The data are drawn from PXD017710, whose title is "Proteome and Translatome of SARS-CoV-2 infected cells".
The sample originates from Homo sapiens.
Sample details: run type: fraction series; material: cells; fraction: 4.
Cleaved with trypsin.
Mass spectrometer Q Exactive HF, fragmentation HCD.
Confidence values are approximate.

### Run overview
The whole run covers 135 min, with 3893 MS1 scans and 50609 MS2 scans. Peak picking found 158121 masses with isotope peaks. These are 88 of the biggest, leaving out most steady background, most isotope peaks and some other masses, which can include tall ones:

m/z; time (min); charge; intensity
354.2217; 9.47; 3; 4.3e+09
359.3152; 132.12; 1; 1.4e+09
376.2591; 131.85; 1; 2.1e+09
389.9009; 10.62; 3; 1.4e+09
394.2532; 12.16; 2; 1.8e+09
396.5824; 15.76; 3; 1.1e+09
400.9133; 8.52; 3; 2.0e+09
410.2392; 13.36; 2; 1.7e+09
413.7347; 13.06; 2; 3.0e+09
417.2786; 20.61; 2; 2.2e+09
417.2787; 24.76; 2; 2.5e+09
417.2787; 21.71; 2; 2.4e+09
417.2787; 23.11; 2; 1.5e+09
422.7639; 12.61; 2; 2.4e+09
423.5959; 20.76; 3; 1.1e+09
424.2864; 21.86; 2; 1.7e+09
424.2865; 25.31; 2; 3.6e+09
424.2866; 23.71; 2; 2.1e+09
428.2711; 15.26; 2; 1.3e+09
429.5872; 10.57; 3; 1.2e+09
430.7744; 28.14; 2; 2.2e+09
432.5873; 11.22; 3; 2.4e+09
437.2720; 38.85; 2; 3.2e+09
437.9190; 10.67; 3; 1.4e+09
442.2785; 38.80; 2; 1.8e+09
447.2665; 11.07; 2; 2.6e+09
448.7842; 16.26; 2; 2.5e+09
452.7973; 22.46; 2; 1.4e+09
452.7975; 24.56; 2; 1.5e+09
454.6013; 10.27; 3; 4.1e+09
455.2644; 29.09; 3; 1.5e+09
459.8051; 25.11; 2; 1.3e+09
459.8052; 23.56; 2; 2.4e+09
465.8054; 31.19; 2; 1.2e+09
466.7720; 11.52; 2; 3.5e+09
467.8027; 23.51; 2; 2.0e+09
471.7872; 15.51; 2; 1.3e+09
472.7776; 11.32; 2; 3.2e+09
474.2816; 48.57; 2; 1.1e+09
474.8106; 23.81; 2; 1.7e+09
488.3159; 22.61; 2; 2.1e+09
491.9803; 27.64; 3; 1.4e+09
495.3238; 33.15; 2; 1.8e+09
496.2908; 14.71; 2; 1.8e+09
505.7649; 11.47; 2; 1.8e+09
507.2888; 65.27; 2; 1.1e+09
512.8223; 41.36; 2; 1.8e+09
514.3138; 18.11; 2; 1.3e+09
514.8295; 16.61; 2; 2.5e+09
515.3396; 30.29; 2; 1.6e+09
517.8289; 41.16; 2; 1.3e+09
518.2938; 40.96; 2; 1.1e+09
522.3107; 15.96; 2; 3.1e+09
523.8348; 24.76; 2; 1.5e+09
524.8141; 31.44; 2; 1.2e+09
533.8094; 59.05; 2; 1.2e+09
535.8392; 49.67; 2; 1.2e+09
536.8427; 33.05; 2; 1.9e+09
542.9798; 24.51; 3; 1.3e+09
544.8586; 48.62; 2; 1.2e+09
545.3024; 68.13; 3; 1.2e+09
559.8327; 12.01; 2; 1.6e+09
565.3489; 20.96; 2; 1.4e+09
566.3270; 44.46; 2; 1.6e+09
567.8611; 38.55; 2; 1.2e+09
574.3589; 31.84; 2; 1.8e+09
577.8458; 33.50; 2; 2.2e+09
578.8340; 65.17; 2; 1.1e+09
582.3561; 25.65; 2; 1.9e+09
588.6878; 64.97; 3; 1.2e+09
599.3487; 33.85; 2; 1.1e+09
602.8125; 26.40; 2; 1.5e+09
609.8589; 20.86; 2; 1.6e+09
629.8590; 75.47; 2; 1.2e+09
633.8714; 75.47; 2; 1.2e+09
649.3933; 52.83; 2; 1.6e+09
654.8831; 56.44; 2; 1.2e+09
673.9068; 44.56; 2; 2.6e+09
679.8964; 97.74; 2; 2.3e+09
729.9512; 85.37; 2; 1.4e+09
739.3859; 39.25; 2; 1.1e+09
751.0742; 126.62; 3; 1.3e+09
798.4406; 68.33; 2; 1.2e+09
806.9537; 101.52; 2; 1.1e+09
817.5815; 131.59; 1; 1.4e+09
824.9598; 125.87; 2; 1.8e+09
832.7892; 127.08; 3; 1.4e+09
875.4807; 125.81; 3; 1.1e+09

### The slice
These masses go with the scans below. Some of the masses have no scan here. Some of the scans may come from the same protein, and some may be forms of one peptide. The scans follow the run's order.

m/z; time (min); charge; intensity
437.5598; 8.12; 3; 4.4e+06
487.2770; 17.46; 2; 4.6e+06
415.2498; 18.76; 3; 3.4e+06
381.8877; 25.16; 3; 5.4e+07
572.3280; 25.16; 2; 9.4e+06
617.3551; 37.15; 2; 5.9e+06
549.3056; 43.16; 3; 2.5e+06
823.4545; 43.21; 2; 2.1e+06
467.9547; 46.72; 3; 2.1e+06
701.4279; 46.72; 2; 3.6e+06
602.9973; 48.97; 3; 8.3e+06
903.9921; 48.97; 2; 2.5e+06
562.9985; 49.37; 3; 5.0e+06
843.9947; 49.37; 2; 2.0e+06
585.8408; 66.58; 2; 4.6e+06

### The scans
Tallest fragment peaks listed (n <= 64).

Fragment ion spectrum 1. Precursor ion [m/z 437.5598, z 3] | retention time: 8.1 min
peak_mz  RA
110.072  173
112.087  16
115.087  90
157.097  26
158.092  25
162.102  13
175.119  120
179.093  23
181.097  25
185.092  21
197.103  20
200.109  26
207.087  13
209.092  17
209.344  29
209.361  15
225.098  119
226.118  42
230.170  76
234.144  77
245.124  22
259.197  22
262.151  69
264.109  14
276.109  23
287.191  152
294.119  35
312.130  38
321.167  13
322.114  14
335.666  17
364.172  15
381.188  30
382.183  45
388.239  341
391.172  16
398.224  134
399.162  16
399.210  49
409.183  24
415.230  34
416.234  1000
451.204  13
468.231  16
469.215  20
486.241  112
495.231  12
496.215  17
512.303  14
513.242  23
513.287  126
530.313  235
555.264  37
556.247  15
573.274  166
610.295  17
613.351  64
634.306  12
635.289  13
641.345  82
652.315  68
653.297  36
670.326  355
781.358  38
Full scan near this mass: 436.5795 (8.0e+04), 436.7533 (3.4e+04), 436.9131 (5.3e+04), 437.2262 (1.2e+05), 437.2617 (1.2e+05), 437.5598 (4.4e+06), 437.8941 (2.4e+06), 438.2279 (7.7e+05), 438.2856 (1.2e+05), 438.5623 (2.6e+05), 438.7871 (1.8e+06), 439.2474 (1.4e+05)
Candidate peptides:
1. [TMT6plex]-GEPQPSSHSR (99%)
Peaks accounted for:
mz,ion
416.234,b2
670.326,y6
388.239,a2
110.072,H immonium
573.274,y5
287.191,b1
398.224,b2-H2O
513.287,b3
175.119,y1
225.098,internal SH
486.241,y4
641.345,b4
230.170,tag ion
262.151,y2
652.315,y6-H2O
613.351,a4
399.210,y3
382.183,y3-NH3
226.118,internal PQ
781.358,y7-NH3
312.130,internal SSH
555.264,y5-H2O
653.297,y6-NH3
294.119,internal SSH-H2O
200.109,y3++
157.097,internal PS-CO
158.092,y1-NH3
409.183,internal PSSH
259.197,a1
245.124,y2-NH3
185.092,internal PS
469.215,y4-NH3
197.103,internal SH-CO
335.666,y6++
496.215,internal PSSHS
468.231,y4-H2O
112.087,R-NH3 immonium
399.162,internal SSHS
556.247,y5-NH3
207.087,internal SH-H2O

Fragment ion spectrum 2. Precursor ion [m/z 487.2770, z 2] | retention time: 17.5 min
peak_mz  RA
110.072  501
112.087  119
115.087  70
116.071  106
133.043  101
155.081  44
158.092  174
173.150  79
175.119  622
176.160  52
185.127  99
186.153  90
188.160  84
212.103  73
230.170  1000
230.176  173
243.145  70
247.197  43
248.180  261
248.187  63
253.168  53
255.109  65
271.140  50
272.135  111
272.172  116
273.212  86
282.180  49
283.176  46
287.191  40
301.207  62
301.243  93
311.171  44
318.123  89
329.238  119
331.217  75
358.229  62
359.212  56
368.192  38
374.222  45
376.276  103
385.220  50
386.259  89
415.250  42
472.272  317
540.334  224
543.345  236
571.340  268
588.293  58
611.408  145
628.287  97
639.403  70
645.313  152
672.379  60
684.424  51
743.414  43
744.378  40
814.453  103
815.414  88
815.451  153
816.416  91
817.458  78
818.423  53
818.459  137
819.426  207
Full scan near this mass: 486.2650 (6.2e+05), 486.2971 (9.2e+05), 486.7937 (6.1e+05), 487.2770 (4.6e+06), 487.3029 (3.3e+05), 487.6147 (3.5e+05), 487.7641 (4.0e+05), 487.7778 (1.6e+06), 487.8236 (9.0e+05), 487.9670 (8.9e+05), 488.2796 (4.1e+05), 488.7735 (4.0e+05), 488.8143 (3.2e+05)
Candidate peptides:
1. [TMT6plex]-VGPGVC[Carbamidomethyl]R (95%)
Peaks accounted for:
mz,ion
230.170,tag ion
175.119,y1
540.334,b4
158.092,y1-NH3
645.313,y6
611.408,a5
112.087,R-NH3 immonium
329.238,b1
133.043,C(cam) immonium
628.287,y6-NH3
301.243,a1
386.259,b2
318.123,y2-NH3
212.103,internal GPG
639.403,b5
588.293,y5
311.171,internal GPGV

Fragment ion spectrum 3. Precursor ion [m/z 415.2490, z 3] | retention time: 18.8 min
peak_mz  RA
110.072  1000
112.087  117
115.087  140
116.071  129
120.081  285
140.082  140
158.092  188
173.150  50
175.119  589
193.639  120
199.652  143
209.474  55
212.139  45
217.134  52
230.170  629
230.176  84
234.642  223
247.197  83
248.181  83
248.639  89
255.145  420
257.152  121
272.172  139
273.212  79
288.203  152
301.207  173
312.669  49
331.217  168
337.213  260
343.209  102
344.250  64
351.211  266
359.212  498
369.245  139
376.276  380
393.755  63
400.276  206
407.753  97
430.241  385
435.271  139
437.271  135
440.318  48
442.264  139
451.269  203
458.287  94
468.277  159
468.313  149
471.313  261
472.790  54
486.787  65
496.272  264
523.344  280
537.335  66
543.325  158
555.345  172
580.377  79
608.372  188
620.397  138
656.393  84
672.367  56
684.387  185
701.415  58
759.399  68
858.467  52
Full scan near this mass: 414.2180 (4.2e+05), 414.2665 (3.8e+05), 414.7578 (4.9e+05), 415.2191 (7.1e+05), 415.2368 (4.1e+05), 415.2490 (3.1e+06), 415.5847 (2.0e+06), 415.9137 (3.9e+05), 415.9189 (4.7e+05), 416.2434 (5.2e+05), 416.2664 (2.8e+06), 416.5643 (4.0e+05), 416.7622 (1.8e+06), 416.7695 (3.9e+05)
Candidate peptides:
1. [TMT6plex]-RVSELSAPR (99%)
Peaks accounted for:
mz,ion
230.170,tag ion
175.119,y1
255.145,y2-NH3
430.241,y4
351.211,b4++
451.269,b6++
158.092,y1-NH3
684.387,b4-NH3
555.345,b3-NH3
543.325,y5
468.313,b2-NH3
442.264,b6-H2O++
272.172,y2
193.639,b1++
112.087,R-NH3 immonium
343.209,y3
407.753,b5++
759.399,y7
486.787,b7++
701.415,b4
672.367,y6
858.467,y8

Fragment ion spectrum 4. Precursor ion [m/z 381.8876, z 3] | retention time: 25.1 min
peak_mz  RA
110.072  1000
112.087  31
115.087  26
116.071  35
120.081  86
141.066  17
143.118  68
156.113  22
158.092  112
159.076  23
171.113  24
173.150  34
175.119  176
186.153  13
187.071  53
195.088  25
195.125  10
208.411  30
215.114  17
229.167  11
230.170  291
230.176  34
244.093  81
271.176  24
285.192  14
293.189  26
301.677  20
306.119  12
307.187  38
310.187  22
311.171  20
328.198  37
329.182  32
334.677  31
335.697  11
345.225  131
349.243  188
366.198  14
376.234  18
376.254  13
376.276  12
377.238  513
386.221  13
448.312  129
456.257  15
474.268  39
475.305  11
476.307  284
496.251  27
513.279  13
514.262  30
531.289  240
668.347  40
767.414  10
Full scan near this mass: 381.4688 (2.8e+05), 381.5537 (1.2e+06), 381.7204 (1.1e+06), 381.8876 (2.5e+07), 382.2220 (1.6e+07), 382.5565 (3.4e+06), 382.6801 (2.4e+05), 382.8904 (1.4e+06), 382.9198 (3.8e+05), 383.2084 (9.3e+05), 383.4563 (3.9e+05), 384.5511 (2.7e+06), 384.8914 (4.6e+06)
Candidate peptides:
1. [TMT6plex]-FVHGEGLR (99%)
Peaks accounted for:
mz,ion
110.072,H immonium
377.238,b1
230.170,tag ion
476.307,b2
531.289,y5
349.243,a1
175.119,y1
345.225,y3
448.312,a2
158.092,y1-NH3
120.081,F immonium
244.093,internal GEG
143.118,internal GL-CO
187.071,internal GE
668.347,y6
474.268,y4
307.187,b3++
328.198,y3-NH3
112.087,R-NH3 immonium
334.677,y6++
514.262,y5-NH3
195.088,internal HG
171.113,internal GL
271.176,y2-NH3
159.076,internal GE-CO
456.257,y4-H2O
513.279,y5-H2O
335.697,b4++
767.414,y7

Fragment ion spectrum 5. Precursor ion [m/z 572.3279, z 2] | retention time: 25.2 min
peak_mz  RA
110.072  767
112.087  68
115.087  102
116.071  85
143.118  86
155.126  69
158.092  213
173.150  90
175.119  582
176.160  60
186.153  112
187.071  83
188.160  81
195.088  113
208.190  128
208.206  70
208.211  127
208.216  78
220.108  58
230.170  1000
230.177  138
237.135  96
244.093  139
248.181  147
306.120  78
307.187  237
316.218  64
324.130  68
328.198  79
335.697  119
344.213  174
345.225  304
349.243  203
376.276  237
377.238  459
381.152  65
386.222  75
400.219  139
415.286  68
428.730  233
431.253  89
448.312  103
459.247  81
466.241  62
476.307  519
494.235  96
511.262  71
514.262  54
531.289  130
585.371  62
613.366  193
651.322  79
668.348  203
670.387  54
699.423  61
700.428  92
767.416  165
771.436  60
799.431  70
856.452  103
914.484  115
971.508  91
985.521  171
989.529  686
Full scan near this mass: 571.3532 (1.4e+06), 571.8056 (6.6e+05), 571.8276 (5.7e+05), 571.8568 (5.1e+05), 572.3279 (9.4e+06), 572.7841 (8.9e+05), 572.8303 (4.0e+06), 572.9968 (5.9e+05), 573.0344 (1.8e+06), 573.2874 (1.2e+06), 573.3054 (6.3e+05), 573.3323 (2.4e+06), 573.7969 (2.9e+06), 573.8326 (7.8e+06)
Same neutral mass as scan 4, in a different charge state and at about the same time. Shared peaks include that scan's b1, b2, b4++, y1, y3, y5, y6 and y7.
Candidate peptides:
1. [TMT6plex]-FVHGEGLR (99%)
Peaks accounted for:
mz,ion
230.170,tag ion
110.072,H immonium
175.119,y1
476.307,b2
377.238,b1
345.225,y3
428.730,b6++
158.092,y1-NH3
349.243,a1
668.348,y6
613.366,b3
767.416,y7
400.219,b5++
244.093,internal GEG
531.289,y5
335.697,b4++
195.088,internal HG
448.312,a2
856.452,b6
237.135,internal VH
187.071,internal GE
328.198,y3-NH3
651.322,y6-NH3
306.120,internal HGE-H2O
799.431,b5
112.087,R-NH3 immonium
324.130,internal HGE
381.152,internal HGEG
585.371,a3
771.436,a5
514.262,y5-NH3
670.387,b4

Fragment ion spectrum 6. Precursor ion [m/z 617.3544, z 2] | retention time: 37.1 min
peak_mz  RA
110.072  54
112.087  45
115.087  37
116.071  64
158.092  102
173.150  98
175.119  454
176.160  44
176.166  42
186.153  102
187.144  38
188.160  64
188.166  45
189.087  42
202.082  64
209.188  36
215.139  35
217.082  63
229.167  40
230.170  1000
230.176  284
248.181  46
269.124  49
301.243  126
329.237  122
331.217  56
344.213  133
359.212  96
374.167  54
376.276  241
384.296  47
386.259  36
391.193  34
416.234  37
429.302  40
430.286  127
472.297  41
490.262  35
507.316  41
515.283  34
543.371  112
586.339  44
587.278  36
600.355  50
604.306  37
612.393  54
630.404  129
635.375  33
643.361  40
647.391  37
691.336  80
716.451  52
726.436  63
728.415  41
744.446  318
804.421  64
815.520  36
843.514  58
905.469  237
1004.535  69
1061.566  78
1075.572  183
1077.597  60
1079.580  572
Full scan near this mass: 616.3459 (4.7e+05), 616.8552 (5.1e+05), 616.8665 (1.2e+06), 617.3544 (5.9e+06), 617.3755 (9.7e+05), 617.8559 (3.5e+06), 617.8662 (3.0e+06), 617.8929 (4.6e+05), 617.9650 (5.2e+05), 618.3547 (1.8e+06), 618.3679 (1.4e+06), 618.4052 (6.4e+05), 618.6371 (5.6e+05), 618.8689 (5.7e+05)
Candidate peptides:
1. [TMT6plex]-VTLSNVSER (99%)
Peaks accounted for:
mz,ion
230.170,tag ion
175.119,y1
744.446,b5
905.469,y8
630.404,b4
430.286,b2
301.243,a1
329.237,b1
543.371,b3
158.092,y1-NH3
691.336,y6
804.421,y7
726.436,b5-H2O
843.514,b6
612.393,b4-H2O
374.167,y3-NH3
716.451,a5
112.087,R-NH3 immonium
604.306,y5
587.278,y5-NH3
815.520,a6
490.262,y4
391.193,y3

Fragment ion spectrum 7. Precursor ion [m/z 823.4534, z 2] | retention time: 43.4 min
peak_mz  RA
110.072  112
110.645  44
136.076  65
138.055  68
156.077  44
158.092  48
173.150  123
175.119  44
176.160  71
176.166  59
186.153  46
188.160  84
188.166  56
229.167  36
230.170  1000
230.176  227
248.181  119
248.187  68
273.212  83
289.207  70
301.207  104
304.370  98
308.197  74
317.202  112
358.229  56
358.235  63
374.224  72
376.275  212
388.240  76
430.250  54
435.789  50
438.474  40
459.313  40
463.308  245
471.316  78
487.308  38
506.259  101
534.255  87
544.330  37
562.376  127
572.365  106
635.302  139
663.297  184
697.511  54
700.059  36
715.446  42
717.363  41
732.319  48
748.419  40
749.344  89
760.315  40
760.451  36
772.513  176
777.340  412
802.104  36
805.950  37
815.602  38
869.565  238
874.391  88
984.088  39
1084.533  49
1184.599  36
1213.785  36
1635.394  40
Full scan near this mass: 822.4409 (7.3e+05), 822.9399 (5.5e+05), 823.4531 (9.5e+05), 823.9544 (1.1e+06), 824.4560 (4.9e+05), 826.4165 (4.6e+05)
Candidate peptides:
1. [TMT6plex]-SGC[Carbamidomethyl]ENPPIVSK[TMT6plex] (99%)
Peaks accounted for:
mz,ion
230.170,tag ion
777.340,b5
463.308,y2
869.565,y6
376.275,y1
663.297,b4
772.513,y5
635.302,a4
562.376,y3
317.202,b1
506.259,a3
749.344,a5
874.391,b6
534.255,b3
308.197,internal PPI
374.224,b2
289.207,a1
1084.533,b8
760.315,b5-NH3

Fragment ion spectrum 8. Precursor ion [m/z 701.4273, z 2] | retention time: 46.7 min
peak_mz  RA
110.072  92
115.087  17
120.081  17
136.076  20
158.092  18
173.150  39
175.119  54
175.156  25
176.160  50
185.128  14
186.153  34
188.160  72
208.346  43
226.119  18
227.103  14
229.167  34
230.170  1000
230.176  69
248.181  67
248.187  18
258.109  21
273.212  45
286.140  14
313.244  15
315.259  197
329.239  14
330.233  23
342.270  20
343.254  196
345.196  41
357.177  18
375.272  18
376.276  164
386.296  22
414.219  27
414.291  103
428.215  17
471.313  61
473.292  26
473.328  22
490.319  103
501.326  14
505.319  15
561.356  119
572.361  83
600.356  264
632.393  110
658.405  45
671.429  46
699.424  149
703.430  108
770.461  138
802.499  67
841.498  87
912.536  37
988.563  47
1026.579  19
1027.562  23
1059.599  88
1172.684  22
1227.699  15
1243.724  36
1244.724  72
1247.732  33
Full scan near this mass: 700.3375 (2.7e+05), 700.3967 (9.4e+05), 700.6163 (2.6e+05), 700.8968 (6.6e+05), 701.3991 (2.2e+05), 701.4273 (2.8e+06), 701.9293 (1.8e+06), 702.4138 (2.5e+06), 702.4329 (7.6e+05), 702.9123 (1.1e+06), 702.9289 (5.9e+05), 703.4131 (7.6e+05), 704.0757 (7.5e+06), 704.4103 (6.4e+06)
Candidate peptides:
1. [TMT6plex]-IAGQ[Deamidated]VAAANK[TMT6plex] (99%)
Peaks accounted for:
mz,ion
230.170,tag ion
600.356,b4
315.259,a1
343.254,b1
376.276,y1
699.424,b5
770.461,b6
561.356,y3
632.393,y4
703.430,y5
490.319,y2
414.291,b2
1059.599,y9
841.498,b7
572.361,a4
802.499,y6
471.313,b3
988.563,y8
671.429,a5
912.536,b8
473.292,y2-NH3
386.296,a2
258.109,internal AGQ[Deamidated]
1026.579,b9
357.177,internal AGQ[Deamidated]V
286.140,internal GQ[Deamidated]V

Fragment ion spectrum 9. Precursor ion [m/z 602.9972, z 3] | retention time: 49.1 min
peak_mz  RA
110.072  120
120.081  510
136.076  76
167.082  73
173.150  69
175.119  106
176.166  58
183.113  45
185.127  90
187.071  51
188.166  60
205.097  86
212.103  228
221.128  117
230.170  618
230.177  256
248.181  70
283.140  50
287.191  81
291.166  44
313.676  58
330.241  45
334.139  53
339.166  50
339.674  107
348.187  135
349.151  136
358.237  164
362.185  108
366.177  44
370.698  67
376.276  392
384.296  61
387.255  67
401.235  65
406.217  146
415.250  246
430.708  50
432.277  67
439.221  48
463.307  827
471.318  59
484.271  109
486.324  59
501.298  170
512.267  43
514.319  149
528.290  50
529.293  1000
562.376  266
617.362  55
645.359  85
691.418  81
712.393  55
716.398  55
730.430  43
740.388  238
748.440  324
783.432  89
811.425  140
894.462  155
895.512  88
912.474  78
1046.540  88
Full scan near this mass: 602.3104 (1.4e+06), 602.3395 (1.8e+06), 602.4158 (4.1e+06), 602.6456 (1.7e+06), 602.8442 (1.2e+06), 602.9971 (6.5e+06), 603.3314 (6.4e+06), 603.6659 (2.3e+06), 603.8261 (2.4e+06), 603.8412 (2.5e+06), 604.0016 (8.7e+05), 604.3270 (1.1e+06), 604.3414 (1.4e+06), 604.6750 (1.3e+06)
Candidate peptides:
1. [TMT6plex]-GQNPNATFGEVSK[TMT6plex] (99%)
Peaks accounted for:
mz,ion
529.293,b3
463.307,y2
230.170,tag ion
120.081,F immonium
376.276,y1
748.440,y5
562.376,y3
415.250,b2
740.388,b5
212.103,internal NP
501.298,a3
894.462,b7-H2O
811.425,b6
783.432,a6
895.512,y6
205.097,internal FG
691.418,y4
287.191,b1
912.474,b7
387.255,a2
712.393,a5
334.139,internal FGE
187.071,internal GE
283.140,internal PNA
512.267,b3-NH3
730.430,y5-H2O

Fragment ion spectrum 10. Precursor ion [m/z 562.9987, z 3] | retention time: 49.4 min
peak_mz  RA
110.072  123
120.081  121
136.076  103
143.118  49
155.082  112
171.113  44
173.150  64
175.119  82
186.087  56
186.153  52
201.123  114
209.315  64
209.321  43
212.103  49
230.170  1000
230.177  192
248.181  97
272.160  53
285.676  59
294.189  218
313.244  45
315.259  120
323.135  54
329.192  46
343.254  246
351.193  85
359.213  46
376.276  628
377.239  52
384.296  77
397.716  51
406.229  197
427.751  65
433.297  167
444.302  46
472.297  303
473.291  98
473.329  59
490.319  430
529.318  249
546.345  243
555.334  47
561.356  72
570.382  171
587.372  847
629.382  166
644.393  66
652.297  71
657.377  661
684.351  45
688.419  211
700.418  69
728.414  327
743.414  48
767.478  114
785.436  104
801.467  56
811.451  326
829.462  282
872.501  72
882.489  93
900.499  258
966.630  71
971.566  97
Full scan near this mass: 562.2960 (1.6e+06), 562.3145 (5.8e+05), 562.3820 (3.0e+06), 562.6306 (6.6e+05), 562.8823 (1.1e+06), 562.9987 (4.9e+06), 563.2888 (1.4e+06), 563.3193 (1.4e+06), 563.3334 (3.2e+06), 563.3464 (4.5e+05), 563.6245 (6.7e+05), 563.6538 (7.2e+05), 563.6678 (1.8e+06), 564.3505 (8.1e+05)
Candidate peptides:
1. [TMT6plex]-LEGQATAVTPNK[TMT6plex] (99%)
Peaks accounted for:
mz,ion
230.170,tag ion
587.372,y3
657.377,b4
376.276,y1
490.319,y2
728.414,b5
811.451,b6-H2O
472.297,b2
829.462,b6
900.499,b7
529.318,b3
343.254,b1
294.189,y3++
688.419,y4
629.382,a4
315.259,a1
201.123,internal VT
473.291,y2-NH3
882.489,b7-H2O
872.501,a7
700.418,a5
285.676,y3-NH3++
801.467,a6
186.087,internal GQ
272.160,internal TAV
143.118,internal AV-CO
212.103,internal PN
444.302,a2
171.113,internal AV

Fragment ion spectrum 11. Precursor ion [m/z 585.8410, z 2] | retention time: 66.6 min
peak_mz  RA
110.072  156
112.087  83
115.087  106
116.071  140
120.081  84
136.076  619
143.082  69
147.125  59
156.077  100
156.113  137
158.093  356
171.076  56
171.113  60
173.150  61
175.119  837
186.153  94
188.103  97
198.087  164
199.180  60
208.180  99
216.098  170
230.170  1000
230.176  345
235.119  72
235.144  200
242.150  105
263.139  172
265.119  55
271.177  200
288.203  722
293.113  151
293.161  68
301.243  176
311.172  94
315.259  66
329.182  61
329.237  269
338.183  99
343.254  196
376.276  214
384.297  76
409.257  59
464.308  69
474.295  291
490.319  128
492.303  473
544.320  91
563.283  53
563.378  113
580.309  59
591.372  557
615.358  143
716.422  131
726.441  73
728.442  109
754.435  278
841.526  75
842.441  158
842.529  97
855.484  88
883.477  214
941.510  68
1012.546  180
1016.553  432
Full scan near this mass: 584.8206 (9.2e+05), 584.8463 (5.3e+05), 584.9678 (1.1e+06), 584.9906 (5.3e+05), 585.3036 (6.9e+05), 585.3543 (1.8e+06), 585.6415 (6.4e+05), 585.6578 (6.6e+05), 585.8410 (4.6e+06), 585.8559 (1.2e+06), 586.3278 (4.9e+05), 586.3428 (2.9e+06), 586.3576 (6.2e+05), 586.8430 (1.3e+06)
Candidate peptides:
1. [TMT6plex]-VYVYELR (99%)
Peaks accounted for:
mz,ion
230.170,tag ion
175.119,y1
288.203,y2
136.076,Y immonium
591.372,b3
492.303,b2
158.093,y1-NH3
474.295,b2-H2O
754.435,b4
329.237,b1
883.477,b5
271.177,y2-NH3
235.144,internal YV-CO
301.243,a1
263.139,internal YV
842.441,y6
293.113,internal YE
563.378,a3
855.484,a5
112.087,R-NH3 immonium
726.441,a4
464.308,a2
580.309,y4
265.119,internal YE-CO
563.283,y4-NH3

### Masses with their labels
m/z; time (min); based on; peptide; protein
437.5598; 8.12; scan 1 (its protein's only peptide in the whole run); [TMT6plex]-GEPQPSSHSR; TMEM63A (rests on one peptide)
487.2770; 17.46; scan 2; [TMT6plex]-VGPGVC[Carbamidomethyl]R; WDR74
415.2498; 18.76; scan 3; [TMT6plex]-RVSELSAPR; SLC25A20
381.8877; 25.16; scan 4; [TMT6plex]-FVHGEGLR; TSPO
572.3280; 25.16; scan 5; [TMT6plex]-FVHGEGLR; TSPO
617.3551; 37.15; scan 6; [TMT6plex]-VTLSNVSER; ITGA11
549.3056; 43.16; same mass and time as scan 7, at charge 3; [TMT6plex]-SGC[Carbamidomethyl]ENPPIVSK[TMT6plex]; TOX4
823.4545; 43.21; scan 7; [TMT6plex]-SGC[Carbamidomethyl]ENPPIVSK[TMT6plex]; TOX4
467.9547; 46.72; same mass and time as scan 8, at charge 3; [TMT6plex]-IAGQ[Deamidated]VAAANK[TMT6plex]; RPS19
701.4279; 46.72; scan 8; [TMT6plex]-IAGQ[Deamidated]VAAANK[TMT6plex]; RPS19
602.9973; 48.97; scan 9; [TMT6plex]-GQNPNATFGEVSK[TMT6plex]; TOX4 (or a close relative)
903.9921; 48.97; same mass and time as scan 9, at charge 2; [TMT6plex]-GQNPNATFGEVSK[TMT6plex]; TOX4 (or a close relative)
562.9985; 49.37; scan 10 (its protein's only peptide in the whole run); [TMT6plex]-LEGQATAVTPNK[TMT6plex]; OSBPL11 (rests on one peptide)
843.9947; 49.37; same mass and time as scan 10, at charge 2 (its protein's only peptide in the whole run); [TMT6plex]-LEGQATAVTPNK[TMT6plex]; OSBPL11 (rests on one peptide)
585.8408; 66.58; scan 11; [TMT6plex]-VYVYELR; ITGA11

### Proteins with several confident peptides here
- Scans 6 and 11: 2 peptides of Integrin alpha-11 (ITGA11, Q9UKX5). These scans cover residues 91-99 and 515-521 of its 1188 residues.
- Scans 7 and 9: 2 peptides of TOX high mobility group box family member 4 (TOX4, O94842). These scans cover residues 243-255 and 575-585 of its 621 residues. 1 of the peptides could also come from a close relative.